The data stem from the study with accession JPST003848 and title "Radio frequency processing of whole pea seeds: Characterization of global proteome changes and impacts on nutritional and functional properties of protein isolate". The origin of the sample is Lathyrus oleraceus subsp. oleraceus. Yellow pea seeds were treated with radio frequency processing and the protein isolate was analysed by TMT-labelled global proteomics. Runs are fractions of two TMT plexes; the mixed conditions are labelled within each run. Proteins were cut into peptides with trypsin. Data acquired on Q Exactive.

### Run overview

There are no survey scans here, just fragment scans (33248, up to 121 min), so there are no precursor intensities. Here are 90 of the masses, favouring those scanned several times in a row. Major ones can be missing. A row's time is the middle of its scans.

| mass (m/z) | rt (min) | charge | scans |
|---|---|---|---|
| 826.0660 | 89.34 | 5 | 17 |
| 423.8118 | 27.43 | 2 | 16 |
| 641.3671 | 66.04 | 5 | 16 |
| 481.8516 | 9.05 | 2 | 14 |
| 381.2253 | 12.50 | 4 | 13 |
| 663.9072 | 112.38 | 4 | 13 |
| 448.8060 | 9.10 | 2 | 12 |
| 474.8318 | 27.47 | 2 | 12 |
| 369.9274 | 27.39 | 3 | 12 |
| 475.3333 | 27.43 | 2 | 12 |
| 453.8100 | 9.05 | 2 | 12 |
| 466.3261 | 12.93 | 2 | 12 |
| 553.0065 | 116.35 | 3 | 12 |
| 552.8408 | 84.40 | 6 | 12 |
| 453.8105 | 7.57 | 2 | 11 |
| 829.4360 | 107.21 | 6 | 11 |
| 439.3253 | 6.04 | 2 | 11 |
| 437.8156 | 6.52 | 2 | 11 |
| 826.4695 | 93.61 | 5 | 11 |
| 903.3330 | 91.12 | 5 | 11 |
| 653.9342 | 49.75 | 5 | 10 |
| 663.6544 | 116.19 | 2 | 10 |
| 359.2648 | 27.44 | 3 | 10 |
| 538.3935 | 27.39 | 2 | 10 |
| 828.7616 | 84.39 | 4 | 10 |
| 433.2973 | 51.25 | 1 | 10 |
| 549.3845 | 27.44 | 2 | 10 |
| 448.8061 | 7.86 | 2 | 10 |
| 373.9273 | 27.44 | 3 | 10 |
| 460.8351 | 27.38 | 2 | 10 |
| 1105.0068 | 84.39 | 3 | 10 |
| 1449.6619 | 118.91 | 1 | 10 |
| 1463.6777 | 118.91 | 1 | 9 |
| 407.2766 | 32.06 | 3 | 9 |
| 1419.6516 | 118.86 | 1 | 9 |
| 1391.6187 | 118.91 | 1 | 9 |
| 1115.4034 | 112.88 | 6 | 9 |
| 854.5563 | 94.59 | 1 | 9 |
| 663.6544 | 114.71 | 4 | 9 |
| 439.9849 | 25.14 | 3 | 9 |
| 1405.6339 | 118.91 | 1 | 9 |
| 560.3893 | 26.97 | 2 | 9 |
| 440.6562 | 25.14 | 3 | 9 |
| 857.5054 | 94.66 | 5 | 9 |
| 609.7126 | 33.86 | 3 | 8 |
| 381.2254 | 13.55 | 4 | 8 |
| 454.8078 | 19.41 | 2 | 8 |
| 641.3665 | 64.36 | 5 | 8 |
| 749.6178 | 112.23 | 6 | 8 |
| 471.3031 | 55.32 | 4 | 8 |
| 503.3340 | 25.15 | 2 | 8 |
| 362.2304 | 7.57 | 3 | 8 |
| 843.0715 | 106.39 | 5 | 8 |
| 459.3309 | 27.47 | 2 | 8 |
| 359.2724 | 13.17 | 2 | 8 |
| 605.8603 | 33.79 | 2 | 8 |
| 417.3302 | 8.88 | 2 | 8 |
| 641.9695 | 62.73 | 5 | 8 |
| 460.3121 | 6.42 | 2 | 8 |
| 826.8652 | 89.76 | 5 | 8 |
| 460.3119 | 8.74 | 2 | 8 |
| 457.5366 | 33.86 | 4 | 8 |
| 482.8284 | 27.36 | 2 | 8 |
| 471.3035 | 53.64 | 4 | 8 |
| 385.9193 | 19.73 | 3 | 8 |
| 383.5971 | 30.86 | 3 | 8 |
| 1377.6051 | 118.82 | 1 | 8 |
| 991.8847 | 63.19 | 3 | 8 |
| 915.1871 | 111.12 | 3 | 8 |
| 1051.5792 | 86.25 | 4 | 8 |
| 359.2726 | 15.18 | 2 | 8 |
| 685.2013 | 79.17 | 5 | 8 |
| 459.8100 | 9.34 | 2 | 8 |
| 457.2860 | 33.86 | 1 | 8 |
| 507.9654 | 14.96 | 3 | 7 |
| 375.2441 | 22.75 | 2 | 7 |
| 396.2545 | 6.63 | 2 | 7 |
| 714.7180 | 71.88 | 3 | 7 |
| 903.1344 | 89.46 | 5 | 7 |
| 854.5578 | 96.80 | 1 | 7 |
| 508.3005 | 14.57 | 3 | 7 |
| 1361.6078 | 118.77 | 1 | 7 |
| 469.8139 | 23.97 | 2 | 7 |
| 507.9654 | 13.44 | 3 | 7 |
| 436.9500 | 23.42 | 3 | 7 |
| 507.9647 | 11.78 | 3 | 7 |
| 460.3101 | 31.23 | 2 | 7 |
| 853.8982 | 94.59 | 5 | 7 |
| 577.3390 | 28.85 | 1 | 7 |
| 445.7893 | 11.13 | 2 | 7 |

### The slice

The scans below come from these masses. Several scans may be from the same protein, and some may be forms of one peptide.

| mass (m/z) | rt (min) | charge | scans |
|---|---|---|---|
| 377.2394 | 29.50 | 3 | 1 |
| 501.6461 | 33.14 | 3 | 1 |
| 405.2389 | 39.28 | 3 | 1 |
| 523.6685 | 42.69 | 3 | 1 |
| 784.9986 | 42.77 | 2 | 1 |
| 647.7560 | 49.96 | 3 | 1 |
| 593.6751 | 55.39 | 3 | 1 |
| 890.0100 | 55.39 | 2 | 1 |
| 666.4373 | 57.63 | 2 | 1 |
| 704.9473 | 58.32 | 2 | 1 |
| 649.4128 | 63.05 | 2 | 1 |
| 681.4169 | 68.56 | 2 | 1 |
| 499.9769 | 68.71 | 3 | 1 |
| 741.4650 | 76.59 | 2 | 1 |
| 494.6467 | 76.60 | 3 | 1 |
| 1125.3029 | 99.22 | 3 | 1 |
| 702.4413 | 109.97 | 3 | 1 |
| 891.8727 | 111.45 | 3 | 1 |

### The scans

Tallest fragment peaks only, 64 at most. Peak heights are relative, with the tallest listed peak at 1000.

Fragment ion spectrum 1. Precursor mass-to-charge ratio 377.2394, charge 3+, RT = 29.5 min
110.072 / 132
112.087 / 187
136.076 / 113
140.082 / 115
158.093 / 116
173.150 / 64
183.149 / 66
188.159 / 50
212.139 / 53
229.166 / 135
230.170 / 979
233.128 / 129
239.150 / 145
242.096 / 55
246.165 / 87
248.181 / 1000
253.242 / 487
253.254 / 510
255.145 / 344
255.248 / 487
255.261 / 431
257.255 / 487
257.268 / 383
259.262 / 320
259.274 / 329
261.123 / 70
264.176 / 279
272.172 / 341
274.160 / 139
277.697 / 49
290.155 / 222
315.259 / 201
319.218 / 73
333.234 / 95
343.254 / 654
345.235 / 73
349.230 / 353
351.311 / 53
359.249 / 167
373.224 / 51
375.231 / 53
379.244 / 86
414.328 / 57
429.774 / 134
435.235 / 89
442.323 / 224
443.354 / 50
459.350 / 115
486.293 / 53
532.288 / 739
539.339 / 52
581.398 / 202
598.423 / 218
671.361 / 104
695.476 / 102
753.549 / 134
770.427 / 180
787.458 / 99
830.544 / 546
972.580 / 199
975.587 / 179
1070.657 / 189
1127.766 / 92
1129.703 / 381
Fragment annotation: tag ion 230.170; y4 532.288; b1 343.254; parent 1129.703; y2-NH3 255.145; y2 272.172; b2 442.323; b3 598.423; b3-NH3 581.398; a1 315.259; immonium R-NH3 112.087; y6-NH3 770.427; b5++ 429.774; y1-NH3 158.093; immonium Y 136.076; y5-NH3 671.361; b4 695.476; y6 787.458; y3 435.235; a2 414.328
Ranked matches:
* [TMT6plex]-LVRPYPR | 0.99
From: UBX domain-containing protein (KIW84_042067, A0A9D5AS47)

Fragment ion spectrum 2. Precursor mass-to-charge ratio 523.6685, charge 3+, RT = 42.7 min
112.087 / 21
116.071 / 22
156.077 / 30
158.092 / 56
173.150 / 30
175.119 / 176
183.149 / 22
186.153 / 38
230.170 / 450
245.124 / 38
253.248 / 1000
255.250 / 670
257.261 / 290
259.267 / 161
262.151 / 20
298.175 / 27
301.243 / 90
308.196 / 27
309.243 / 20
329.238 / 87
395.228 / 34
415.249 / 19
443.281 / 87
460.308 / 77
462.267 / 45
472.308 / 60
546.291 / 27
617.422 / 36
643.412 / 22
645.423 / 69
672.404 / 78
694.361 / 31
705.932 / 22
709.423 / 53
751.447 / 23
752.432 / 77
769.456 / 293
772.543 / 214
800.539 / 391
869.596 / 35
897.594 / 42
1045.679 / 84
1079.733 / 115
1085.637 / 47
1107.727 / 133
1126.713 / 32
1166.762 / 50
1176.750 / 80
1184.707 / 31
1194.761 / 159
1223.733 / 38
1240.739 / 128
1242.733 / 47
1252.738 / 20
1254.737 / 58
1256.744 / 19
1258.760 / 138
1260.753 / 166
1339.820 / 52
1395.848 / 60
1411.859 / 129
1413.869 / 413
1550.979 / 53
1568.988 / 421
Fragment annotation: tag ion 230.170; parent 1568.988; b3 800.539; y7 769.456; a3 772.543; y1 175.119; b7 1194.761; b6 1107.727; a6 1079.733; a1 301.243; b1 329.238; b2 443.281; b7-H2O 1176.750; y6 672.404; y7-NH3 752.432; b8-H2O++ 645.423; y1-NH3 158.092; a7 1166.762; y4 462.267; b4 897.594; y9-NH3 1223.733; y2-NH3 245.124; a4 869.596; int PPLS 395.228; y8 1126.713; int PPL 308.196; int PLS 298.175; y7-H2O 751.447; immonium R-NH3 112.087; y2 262.151
Ranked matches:
* [TMT6plex]-VNK[TMT6plex]PPLSLSR | 0.99
From: 60S ribosomal protein L18 (KIW84_064091, A0A9D5AAL6)

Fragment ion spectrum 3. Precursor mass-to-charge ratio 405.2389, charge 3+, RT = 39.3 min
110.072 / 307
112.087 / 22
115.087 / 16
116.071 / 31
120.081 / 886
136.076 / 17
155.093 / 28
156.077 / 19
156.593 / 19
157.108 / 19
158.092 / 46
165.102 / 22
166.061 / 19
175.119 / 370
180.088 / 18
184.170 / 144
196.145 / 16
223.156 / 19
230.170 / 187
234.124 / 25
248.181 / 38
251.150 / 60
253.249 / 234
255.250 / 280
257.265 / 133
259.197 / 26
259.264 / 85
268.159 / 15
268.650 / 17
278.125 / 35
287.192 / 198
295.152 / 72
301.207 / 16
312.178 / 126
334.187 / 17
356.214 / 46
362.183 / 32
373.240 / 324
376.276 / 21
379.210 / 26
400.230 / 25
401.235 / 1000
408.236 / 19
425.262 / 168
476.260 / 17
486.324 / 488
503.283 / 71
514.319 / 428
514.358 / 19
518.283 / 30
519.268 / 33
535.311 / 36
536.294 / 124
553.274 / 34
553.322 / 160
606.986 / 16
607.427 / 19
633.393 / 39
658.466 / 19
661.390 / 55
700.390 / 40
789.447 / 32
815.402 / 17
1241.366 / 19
Fragment annotation: b2 401.235; immonium F 120.081; a3 486.324; b3 514.319; y1 175.119; a2 373.240; immonium H 110.072; b1 287.192; tag ion 230.170; y3 425.262; y4 553.322; y2 312.178; y4-NH3 536.294; y2-NH3 295.152; int LH 251.150; b4 661.390; y1-NH3 158.092; y5 700.390; a4 633.393; y4-H2O 535.311; b5 789.447; int QLH 379.210; a1 259.197; immonium R-NH3 112.087; y1-H2O 157.108; int LH-CO 223.156; y3-NH3 408.236; y2++ 156.593; y4-NH3++ 268.650
Ranked matches:
* [TMT6plex]-GNLFQLHR | 0.99
From: a variant or close relative of PCI domain-containing protein (KIW84_050394, A0A9D5A9A8)

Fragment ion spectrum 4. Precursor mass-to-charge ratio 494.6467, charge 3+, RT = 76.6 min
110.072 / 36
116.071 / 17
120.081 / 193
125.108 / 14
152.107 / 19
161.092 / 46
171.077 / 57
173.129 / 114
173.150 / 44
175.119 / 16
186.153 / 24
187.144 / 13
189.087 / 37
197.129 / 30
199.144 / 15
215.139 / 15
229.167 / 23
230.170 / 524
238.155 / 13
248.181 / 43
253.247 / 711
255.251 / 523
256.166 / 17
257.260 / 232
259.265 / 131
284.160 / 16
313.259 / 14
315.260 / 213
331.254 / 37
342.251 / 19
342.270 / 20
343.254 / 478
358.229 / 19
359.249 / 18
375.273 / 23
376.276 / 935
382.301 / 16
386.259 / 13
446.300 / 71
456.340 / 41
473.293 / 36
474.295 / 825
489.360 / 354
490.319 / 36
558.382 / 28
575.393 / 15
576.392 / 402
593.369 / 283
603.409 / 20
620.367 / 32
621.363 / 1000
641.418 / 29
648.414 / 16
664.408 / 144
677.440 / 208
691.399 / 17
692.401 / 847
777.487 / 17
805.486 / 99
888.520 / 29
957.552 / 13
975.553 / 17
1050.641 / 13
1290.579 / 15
Fragment annotation: b3 621.363; y1 376.276; b4 692.401; b2 474.295; tag ion 230.170; b1 343.254; y3 576.392; y2 489.360; a3 593.369; a1 315.260; y4 677.440; immonium F 120.081; a4 664.408; b5 805.486; a2 446.300; int TS-H2O 171.077; int TS-CO 161.092; int TS 189.087; int LT-H2O 197.129; b6-H2O 888.520; y3-H2O 558.382; y1-NH3 359.249; a5 777.487; b7-H2O 975.553; int LT 215.139; int LT-CO 187.144
Ranked matches:
* [TMT6plex]-IMFALTSIK[TMT6plex] | 0.99
From: Ribosomal 40S subunit protein S18A (KIW84_012655, A0A9D5GWX8)

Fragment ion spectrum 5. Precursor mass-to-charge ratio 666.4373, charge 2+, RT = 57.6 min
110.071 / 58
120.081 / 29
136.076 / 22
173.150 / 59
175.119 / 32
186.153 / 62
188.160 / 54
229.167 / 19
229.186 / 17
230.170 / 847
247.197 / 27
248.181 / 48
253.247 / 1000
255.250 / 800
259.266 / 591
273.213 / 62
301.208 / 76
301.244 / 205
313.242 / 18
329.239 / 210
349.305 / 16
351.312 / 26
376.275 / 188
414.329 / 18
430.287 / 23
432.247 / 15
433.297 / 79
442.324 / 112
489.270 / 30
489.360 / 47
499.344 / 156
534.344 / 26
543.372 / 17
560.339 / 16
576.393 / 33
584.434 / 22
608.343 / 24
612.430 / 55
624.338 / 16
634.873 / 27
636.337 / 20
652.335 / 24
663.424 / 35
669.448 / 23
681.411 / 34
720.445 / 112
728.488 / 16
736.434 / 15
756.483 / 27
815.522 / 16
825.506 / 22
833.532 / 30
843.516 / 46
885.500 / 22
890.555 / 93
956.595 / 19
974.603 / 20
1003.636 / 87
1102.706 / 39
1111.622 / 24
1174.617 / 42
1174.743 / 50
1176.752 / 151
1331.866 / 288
Fragment annotation: tag ion 230.170; parent 1331.866; b1 329.239; a1 301.244; y1 376.275; b3 499.344; y5 720.445; b2 442.324; y7 890.555; y8 1003.636; b4 612.430; y2 489.360; b7 843.516; y4 663.424; y3 576.393; y6 833.532; b6 756.483; b5 669.448; b7-H2O 825.506; a4 584.434; b8 956.595; a2 414.329; a6 728.488; y6-H2O 815.522
Ranked matches:
* [TMT6plex]-VLGIGSSLK[TMT6plex] | 0.99
From: alpha,alpha-trehalose-phosphate synthase (UDP-forming) (KIW84_070252, A0A9D4VFK7)
Probable second peptide in the scan: [TMT6plex]-AM[Oxidation]GFFTGK[TMT6plex]/2 at m/z 666.87, with y2 433.297; y3 534.344; b4 652.335; y4 681.411; y6 885.500

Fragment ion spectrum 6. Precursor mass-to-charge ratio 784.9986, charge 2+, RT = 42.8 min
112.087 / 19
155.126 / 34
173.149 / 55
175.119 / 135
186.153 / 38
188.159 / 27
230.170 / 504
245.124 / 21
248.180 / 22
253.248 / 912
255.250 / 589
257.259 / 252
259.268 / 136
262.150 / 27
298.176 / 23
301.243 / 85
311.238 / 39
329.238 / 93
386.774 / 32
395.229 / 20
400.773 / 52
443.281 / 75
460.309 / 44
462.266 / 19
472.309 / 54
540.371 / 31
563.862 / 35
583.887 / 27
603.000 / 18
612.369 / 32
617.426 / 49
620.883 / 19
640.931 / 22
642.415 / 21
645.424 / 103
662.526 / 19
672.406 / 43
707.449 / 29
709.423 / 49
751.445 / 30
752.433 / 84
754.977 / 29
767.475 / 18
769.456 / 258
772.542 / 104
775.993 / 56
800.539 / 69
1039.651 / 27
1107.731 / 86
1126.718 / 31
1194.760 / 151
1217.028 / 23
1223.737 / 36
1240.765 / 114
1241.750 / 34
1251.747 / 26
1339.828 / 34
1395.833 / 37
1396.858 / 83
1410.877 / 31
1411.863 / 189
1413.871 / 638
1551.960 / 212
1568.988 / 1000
Same neutral mass as scan 2, in a different charge state and at about the same time. Shared peaks include that scan's b6, b7, y1, y2, y4, y6, y7 and y8.
Fragment annotation: parent 1568.988; tag ion 230.170; y7 769.456; b7 1194.760; y1 175.119; y9 1240.765; a3 772.542; b8-H2O++ 645.424; b1 329.238; b6 1107.731; a1 301.243; y7-NH3 752.433; b2 443.281; b3 800.539; parent-H2O++ 775.993; y6 672.406; y9-NH3 1223.737; y8++ 563.862; y9-NH3++ 612.369; y8 1126.718; y7-H2O 751.445; y2 262.150; int PLS 298.176; y2-NH3 245.124; int PPLS 395.229; y9++ 620.883; immonium R-NH3 112.087; y4 462.266
Ranked matches:
* [TMT6plex]-VNK[TMT6plex]PPLSLSR | 0.99
From: 60S ribosomal protein L18 (KIW84_064091, A0A9D5AAL6)

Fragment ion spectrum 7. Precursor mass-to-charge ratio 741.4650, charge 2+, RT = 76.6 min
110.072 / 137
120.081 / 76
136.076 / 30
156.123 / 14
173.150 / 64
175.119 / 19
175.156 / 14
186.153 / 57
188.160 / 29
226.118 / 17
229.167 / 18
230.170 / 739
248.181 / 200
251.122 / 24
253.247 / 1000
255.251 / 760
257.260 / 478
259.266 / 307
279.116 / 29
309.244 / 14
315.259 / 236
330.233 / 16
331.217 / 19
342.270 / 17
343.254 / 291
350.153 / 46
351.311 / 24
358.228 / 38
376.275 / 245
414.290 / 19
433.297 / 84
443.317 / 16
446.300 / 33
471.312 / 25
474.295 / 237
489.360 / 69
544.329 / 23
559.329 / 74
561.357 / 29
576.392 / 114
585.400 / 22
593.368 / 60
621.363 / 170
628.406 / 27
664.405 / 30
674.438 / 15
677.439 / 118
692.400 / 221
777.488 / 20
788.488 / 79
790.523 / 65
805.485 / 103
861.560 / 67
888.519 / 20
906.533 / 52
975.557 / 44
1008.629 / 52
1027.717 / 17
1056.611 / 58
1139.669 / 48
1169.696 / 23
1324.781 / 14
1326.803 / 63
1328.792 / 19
The same neutral mass as scan 4, at another charge and at about the same time. Recurring here: scan 4's b2, b3, b4, b5, y1, y2, y3 and y4.
Fragment annotation: tag ion 230.170; b1 343.254; y1 376.275; b2 474.295; a1 315.259; b4 692.400; b3 621.363; y4 677.439; y3 576.392; b5 805.485; immonium F 120.081; y2 489.360; y6 861.560; y5 790.523; a3 593.368; b6 906.533; y7 1008.629; y8 1139.669; int MFA 350.153; b7-H2O 975.557; a2 446.300; a4 664.405; a5 777.488; b6-H2O 888.519
Ranked matches:
* [TMT6plex]-IMFALTSIK[TMT6plex] | 0.99
From: Ribosomal 40S subunit protein S18A (KIW84_012655, A0A9D5GWX8)

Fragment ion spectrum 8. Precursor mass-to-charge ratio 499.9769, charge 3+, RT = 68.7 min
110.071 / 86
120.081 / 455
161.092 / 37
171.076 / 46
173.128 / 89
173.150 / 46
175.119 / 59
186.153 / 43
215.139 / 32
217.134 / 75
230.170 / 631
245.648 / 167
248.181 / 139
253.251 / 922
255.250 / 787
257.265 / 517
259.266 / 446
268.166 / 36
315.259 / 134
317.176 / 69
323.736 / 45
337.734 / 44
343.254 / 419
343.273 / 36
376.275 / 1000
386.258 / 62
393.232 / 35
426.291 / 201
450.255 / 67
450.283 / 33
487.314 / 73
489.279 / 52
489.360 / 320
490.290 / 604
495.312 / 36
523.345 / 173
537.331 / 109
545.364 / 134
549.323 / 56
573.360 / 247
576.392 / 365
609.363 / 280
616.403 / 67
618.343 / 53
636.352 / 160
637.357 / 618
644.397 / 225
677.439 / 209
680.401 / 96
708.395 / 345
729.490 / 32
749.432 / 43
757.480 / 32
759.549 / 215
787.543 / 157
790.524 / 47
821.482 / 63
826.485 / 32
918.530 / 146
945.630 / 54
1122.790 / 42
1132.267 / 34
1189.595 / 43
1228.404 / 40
Relative to scan 4, this peptide measures about 15.99 Da heavier. Recurring here: that scan's b1, y1, y2, y3 and y4. Shifted by that mass: that scan's b2 to 490.290, b3 to 637.357, b4 to 708.395, b5 to 821.482.
Fragment annotation: y1 376.275; tag ion 230.170; b3 637.357; b2 490.290; immonium F 120.081; b1 343.254; y3 576.392; b4 708.395; y2 489.360; a3 609.363; b3-CH4SO 573.360; b4-CH4SO 644.397; y4 677.439; b2-CH4SO 426.291; a1 315.259; a4 680.401; b5 821.482; y5 790.524; int LT 215.139; b5-CH4SO 757.480
Ranked matches:
* [TMT6plex]-IM[Oxidation]FALTSIK[TMT6plex] | 0.99
From: Ribosomal 40S subunit protein S18A (KIW84_012655, A0A9D5GWX8)

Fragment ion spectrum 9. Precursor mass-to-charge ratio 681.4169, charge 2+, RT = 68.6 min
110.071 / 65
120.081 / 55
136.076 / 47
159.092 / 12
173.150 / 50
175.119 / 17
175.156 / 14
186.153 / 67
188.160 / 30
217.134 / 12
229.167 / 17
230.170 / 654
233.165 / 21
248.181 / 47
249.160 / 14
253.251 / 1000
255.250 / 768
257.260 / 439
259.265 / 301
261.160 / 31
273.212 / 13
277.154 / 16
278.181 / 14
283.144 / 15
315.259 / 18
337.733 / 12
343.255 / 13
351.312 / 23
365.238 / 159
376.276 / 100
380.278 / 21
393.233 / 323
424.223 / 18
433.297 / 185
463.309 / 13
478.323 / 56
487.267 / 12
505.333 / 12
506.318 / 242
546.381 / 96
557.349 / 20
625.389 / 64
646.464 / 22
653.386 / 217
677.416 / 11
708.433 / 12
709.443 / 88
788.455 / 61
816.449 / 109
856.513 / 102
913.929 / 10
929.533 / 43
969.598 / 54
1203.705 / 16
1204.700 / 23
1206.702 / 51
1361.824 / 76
Fragment annotation: tag ion 230.170; b1 393.233; b2 506.318; b3 653.386; y2 433.297; a1 365.238; b4 816.449; y5 856.513; y1 376.276; y3 546.381; y4 709.443; parent 1361.824; a3 625.389; a4 788.455; a2 478.323; immonium F 120.081; y6 969.598; immonium Y 136.076; b5 929.533; int LFY 424.223
Ranked matches:
* [TMT6plex]-YLFYLGK[TMT6plex] | 0.99
From: PCI domain-containing protein (KIW84_050394, A0A9D5A9A8)

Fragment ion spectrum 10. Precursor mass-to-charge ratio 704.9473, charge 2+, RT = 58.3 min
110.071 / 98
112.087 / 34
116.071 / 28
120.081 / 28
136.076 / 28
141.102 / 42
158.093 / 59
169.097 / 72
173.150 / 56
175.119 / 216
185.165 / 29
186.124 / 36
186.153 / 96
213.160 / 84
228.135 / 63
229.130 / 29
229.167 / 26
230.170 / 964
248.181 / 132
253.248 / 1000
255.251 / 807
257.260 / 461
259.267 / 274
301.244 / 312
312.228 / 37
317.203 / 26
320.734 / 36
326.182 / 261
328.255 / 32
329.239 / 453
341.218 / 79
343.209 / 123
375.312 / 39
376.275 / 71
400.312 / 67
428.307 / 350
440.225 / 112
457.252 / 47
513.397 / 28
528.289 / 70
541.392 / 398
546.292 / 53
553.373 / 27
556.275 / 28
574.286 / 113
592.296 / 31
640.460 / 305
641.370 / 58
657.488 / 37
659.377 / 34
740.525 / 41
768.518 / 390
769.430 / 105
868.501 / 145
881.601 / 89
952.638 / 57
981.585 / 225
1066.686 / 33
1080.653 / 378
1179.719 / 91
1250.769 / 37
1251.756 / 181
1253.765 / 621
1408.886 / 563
Fragment annotation: tag ion 230.170; parent 1408.886; b1 329.239; b3 541.392; b5 768.518; y10 1080.653; b2 428.307; a1 301.244; b4 640.460; y3-NH3 326.182; y9 981.585; y1 175.119; y8 868.501; y3 343.209; y4-NH3 440.225; y7 769.430; b6 881.601; int LVQ 341.218; y5 528.289; a2 400.312; y1-NH3 158.093; y6 641.370; b7 952.638; y4 457.252; a5 740.525; int VLV 312.228; immonium R-NH3 112.087; b8 1066.686; y2-NH3 229.130; a3 513.397
Ranked matches:
* [TMT6plex]-VVLVQIANPAR | 0.99
From: alpha,alpha-trehalose-phosphate synthase (UDP-forming) (KIW84_070252, A0A9D4VFK7)

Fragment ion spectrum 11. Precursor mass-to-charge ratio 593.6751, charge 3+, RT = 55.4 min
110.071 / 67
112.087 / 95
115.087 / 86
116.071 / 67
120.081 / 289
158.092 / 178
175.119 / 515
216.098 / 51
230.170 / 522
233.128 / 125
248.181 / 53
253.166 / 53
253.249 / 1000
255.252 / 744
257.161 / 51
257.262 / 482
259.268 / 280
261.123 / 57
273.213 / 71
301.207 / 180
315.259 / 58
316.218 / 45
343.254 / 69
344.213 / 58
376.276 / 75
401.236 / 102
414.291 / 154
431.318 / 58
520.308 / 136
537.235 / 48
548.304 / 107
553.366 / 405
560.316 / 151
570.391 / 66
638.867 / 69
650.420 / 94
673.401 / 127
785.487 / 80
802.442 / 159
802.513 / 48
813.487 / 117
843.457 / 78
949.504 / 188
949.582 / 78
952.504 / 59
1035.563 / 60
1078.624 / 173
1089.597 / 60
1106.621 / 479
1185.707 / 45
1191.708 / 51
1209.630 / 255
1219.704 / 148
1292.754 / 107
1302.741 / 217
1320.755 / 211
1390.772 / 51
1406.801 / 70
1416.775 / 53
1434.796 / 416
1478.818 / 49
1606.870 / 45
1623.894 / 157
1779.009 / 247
Fragment annotation: tag ion 230.170; y1 175.119; b7 1106.621; b10 1434.796; b3-NH3 553.366; immonium F 120.081; y10 1209.630; parent 1779.009; b9-H2O 1302.741; b9 1320.755; y8 949.504; b1 301.207; y1-NH3 158.092; a7 1078.624; y7 802.442; b2 414.291; y5 560.316; b8 1219.704; y6 673.401; int PY-CO 233.128; b5-NH3 813.487; a9 1292.754; immonium R-NH3 112.087; b4-NH3 650.420; a1 273.213; a10 1406.801; b3 570.391; b7-NH3 1089.597; int PY 261.123; b10-H2O 1416.775; int TN 216.098; a8 1191.708; y2-NH3 257.161; y12 1478.818; int PYFE 537.235
Ranked matches:
* [TMT6plex]-ALRPYFELTNAVR | 0.99
From: PCI domain-containing protein (KIW84_050394, A0A9D5A9A8)

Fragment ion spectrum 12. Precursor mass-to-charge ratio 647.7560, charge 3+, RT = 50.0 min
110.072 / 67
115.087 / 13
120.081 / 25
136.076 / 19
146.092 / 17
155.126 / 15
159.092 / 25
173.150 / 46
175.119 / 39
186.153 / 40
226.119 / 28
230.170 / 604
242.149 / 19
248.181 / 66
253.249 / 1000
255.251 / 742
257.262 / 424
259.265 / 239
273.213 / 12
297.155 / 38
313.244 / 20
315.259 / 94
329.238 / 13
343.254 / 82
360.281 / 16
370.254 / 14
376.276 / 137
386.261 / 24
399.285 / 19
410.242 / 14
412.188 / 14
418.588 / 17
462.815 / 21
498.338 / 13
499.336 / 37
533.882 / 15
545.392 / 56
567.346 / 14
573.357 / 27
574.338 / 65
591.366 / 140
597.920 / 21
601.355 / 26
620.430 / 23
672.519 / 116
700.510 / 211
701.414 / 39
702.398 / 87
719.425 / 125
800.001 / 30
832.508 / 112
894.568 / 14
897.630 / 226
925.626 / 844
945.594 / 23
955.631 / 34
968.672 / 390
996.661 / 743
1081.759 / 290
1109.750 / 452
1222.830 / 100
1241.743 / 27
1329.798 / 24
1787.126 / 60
Fragment annotation: b4 925.626; b5 996.661; tag ion 230.170; b6 1109.750; a5 968.672; a4 897.630; b2 700.510; y3 591.366; y1 376.276; y4 719.425; a2 672.519; y5 832.508; b7 1222.830; a1 315.259; y4-NH3 702.398; b1 343.254; y3-NH3 574.338; y4-H2O 701.414; int PQA 297.155; y10++ 800.001; int PQ 226.119; y9 1241.743; y3-H2O 573.357; y6 945.594; int LQ 242.149; b3++ 399.285; int PQAL 410.242
Ranked matches:
* [TMT6plex]-IK[TMT6plex]PQALLQQSK[TMT6plex] | 0.99
From: Peptidyl-prolyl cis-trans isomerase (KIW84_064893, A0A9D5A9N6)

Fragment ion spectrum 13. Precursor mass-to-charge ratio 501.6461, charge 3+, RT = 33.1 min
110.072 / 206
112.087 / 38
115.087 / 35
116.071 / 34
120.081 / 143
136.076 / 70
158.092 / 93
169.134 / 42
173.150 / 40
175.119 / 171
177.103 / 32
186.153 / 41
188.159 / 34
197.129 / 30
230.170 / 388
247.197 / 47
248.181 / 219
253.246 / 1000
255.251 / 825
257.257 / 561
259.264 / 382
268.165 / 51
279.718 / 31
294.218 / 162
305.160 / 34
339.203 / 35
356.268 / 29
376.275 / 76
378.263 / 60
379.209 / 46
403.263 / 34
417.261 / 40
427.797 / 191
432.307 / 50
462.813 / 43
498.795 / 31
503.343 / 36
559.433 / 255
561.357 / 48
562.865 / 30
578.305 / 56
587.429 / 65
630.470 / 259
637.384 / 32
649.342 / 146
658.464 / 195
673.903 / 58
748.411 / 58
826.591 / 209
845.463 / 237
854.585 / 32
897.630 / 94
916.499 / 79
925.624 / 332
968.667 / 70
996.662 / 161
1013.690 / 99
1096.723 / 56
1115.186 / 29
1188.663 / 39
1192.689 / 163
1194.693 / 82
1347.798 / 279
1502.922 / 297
Fragment annotation: tag ion 230.170; b5 925.624; parent 1502.922; a2 630.470; a1 559.433; y8 845.463; a4 826.591; b2 658.464; b4++ 427.797; y1 175.119; b1++ 294.218; b6 996.662; y6 649.342; immonium F 120.081; a5 897.630; y1-NH3 158.092; y9 916.499; a6 968.667; b1 587.429; b3++ 378.263; y7 748.411; y5 578.305; int APV 268.165; y3 379.209; immonium R-NH3 112.087; int APVA 339.203; y2-NH3 305.160; b4 854.585; b7++ 562.865
Ranked matches:
* [TMT6plex]-K[TMT6plex]APVAAQGFR | 0.99
From: a variant or close relative of PCI domain-containing protein (KIW84_050394, A0A9D5A9A8)

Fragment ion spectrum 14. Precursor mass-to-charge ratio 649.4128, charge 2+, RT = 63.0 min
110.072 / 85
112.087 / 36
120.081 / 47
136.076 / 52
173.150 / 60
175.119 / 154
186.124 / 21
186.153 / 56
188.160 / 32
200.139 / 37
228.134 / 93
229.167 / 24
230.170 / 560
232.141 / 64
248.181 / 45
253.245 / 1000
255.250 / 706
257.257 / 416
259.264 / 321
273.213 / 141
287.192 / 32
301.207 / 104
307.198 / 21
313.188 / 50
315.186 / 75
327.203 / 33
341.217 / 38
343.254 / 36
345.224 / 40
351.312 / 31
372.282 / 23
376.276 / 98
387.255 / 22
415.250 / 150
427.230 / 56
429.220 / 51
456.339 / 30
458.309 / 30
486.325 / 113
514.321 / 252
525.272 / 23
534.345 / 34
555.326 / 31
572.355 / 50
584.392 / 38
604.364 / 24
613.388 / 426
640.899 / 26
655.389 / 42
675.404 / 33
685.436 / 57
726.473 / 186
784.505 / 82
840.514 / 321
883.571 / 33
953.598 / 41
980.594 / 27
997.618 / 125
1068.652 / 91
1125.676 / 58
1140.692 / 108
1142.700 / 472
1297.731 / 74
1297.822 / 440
Fragment annotation: tag ion 230.170; parent 1297.822; b4 613.388; b6 840.514; b3 514.321; b5 726.473; y1 175.119; b2 415.250; a1 273.213; y9 997.618; a3 486.325; b1 301.207; y7 784.505; y2 232.141; y6 685.436; int NVV 313.188; y5 572.355; b7 953.598; y3 345.224; int INL 341.217; immonium R-NH3 112.087; y8 883.571; int VIN 327.203; y5-NH3 555.326; y4 458.309; y9-NH3 980.594; parent-NH3++ 640.899; a2 387.255
Ranked matches:
* [TMT6plex]-ANVVINLIGR | 0.99
From: NAD-dependent epimerase/dehydratase domain-containing protein (KIW84_061756, A0A9D4W523)

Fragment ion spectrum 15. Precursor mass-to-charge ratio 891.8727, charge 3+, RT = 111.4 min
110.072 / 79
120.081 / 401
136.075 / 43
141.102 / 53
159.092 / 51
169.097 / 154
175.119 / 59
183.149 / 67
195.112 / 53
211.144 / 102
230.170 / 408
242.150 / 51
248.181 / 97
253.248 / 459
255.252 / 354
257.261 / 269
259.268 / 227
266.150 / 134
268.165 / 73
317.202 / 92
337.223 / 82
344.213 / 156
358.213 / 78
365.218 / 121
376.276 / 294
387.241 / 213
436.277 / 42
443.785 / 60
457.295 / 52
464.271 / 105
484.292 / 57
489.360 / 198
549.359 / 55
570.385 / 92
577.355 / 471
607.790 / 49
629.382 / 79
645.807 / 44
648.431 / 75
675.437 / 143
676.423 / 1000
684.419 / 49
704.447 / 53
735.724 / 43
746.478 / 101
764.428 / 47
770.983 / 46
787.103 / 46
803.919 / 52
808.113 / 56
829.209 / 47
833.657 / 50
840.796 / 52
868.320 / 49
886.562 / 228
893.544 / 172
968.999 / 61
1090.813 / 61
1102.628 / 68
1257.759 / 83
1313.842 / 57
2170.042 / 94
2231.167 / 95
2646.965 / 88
Fragment annotation: b4 676.423; b3 577.355; tag ion 230.170; immonium F 120.081; y1 376.276; b6 886.562; y2 489.360; y5 893.544; int AP 169.097; y3 675.437; int APP 266.150; int PPAV 365.218; b2 464.271; int PL 211.144; y4 746.478; b1 317.202; y9 1257.759; y9++ 629.382; int PLF 358.213; a4 648.431; int PAV 268.165; int PL-CO 183.149; a3 549.359; int AP-CO 141.102; int PP 195.112; int LQ 242.150; immonium W 159.092; a2 436.277
Ranked matches:
* [TMT6plex]-SFLVPLFALQAPPAVFAWIK[TMT6plex] | 0.99
From: Uncharacterized protein (KIW84_071702, A0A9D4VJF0)

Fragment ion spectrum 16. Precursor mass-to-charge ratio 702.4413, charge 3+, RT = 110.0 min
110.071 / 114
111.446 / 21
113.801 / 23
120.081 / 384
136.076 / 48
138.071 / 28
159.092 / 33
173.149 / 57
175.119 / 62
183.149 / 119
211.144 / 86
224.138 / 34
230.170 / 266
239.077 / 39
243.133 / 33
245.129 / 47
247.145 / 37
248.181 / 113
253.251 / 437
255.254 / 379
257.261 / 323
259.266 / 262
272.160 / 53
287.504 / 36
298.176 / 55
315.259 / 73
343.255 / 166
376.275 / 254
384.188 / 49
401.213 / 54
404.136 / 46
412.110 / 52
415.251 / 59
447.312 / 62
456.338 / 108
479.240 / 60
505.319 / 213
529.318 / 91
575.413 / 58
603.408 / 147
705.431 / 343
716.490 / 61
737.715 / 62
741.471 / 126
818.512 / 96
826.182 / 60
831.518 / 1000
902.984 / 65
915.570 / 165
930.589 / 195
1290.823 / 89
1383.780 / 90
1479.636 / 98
Fragment annotation: b5 831.518; immonium F 120.081; y4 705.431; tag ion 230.170; y1 376.275; y2 505.319; b6 930.589; b1 343.255; y6 915.570; b3 603.408; int PL-CO 183.149; b2 456.338; y5 818.512; int PL 211.144; a1 315.259; b4 716.490; a3 575.413; int PLS 298.176; int FP 245.129; int LE 243.133
Ranked matches:
* [TMT6plex]-ILFLDVIFPLSLEK[TMT6plex] | 0.99
From: UDP-glucose:glycoprotein glucosyltransferase (KIW84_015835, A0A9D5H185)

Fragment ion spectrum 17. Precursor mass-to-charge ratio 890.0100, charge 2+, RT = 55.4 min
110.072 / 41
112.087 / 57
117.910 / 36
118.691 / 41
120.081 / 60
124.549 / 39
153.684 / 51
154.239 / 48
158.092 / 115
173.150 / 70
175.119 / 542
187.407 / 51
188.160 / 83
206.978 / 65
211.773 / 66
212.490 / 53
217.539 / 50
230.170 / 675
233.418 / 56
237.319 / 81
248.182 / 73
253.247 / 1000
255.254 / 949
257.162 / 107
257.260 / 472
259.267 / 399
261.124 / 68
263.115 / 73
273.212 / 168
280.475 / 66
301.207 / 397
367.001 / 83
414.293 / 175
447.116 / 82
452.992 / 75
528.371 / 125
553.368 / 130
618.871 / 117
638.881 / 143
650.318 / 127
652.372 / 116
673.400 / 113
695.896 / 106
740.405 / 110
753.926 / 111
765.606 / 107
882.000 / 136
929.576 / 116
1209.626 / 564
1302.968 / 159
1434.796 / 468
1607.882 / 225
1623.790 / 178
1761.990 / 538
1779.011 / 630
The same neutral mass as scan 11, at another charge and at about the same time. The peaks in common include that scan's b1, b2, b10, y1, y6 and y10.
Fragment annotation: tag ion 230.170; parent 1779.011; y10 1209.626; y1 175.119; b10 1434.796; b1 301.207; b2 414.293; a1 273.212; b3-NH3 553.368; int PYFEL 650.318; b9-NH3++ 652.372; y1-NH3 158.092; y6 673.400; y2-NH3 257.162; immonium F 120.081; immonium R-NH3 112.087
Ranked matches:
* [TMT6plex]-ALRPYFELTNAVR | 0.99
From: PCI domain-containing protein (KIW84_050394, A0A9D5A9A8)

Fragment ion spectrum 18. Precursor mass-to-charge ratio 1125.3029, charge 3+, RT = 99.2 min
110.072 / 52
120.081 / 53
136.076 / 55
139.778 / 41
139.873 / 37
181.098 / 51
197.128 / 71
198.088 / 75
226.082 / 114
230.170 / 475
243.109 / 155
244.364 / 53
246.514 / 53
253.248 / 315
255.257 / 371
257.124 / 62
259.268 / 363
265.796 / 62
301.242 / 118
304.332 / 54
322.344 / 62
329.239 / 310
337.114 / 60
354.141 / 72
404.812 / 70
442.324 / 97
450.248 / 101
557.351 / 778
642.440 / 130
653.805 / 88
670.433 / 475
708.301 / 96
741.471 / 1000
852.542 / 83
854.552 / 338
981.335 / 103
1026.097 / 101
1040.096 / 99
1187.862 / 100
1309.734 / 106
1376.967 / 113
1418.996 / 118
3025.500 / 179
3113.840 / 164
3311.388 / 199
Fragment annotation: no assignments
Ranked matches: not identified

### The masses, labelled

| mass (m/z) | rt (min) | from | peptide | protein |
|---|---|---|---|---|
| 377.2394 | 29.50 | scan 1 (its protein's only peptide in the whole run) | [TMT6plex]-LVRPYPR | UBX domain-containing protein (A0A9D5AS47) (rests on one peptide) |
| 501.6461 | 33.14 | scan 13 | [TMT6plex]-K[TMT6plex]APVAAQGFR | a variant or close relative of PCI domain-containing protein (A0A9D5A9A8) |
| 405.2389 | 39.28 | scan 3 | [TMT6plex]-GNLFQLHR | a variant or close relative of PCI domain-containing protein (A0A9D5A9A8) |
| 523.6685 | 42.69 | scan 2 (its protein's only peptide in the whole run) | [TMT6plex]-VNK[TMT6plex]PPLSLSR | 60S ribosomal protein L18 (A0A9D5AAL6) (rests on one peptide) |
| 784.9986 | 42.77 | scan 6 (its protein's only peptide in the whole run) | [TMT6plex]-VNK[TMT6plex]PPLSLSR | 60S ribosomal protein L18 (A0A9D5AAL6) (rests on one peptide) |
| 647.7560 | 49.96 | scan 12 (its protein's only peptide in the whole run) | [TMT6plex]-IK[TMT6plex]PQALLQQSK[TMT6plex] | Peptidyl-prolyl cis-trans isomerase (A0A9D5A9N6) (rests on one peptide) |
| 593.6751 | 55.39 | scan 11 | [TMT6plex]-ALRPYFELTNAVR | PCI domain-containing protein (A0A9D5A9A8) |
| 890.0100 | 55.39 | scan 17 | [TMT6plex]-ALRPYFELTNAVR | PCI domain-containing protein (A0A9D5A9A8) |
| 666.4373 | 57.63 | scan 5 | [TMT6plex]-VLGIGSSLK[TMT6plex] | alpha,alpha-trehalose-phosphate synthase (UDP-forming) (A0A9D4VFK7) |
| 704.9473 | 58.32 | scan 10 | [TMT6plex]-VVLVQIANPAR | alpha,alpha-trehalose-phosphate synthase (UDP-forming) (A0A9D4VFK7) |
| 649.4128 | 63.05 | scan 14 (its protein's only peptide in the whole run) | [TMT6plex]-ANVVINLIGR | NAD-dependent epimerase/dehydratase domain-containing protein (A0A9D4W523) (rests on one peptide) |
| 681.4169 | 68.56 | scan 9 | [TMT6plex]-YLFYLGK[TMT6plex] | PCI domain-containing protein (A0A9D5A9A8) |
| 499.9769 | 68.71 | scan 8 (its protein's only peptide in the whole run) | [TMT6plex]-IM[Oxidation]FALTSIK[TMT6plex] | Ribosomal 40S subunit protein S18A (A0A9D5GWX8) (rests on one peptide) |
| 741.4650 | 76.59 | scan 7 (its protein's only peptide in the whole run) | [TMT6plex]-IMFALTSIK[TMT6plex] | Ribosomal 40S subunit protein S18A (A0A9D5GWX8) (rests on one peptide) |
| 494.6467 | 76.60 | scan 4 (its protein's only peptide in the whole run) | [TMT6plex]-IMFALTSIK[TMT6plex] | Ribosomal 40S subunit protein S18A (A0A9D5GWX8) (rests on one peptide) |
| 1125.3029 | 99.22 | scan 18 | unlabelled | - |
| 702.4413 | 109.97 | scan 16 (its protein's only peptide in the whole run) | [TMT6plex]-ILFLDVIFPLSLEK[TMT6plex] | UDP-glucose:glycoprotein glucosyltransferase (A0A9D5H185) (rests on one peptide) |
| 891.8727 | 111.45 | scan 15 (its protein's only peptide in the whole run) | [TMT6plex]-SFLVPLFALQAPPAVFAWIK[TMT6plex] | Uncharacterized protein (A0A9D4VJF0) (rests on one peptide) |

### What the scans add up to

- Scans 3, 9, 11, 13 and 17: 4 peptides of PCI domain-containing protein (KIW84_050394, A0A9D5A9A8) or of its close relatives.
- Scans 5 and 10: 2 peptides of alpha,alpha-trehalose-phosphate synthase (UDP-forming) (KIW84_070252, A0A9D4VFK7). These scans cover residues 380-390 and 473-481 of its 856 residues.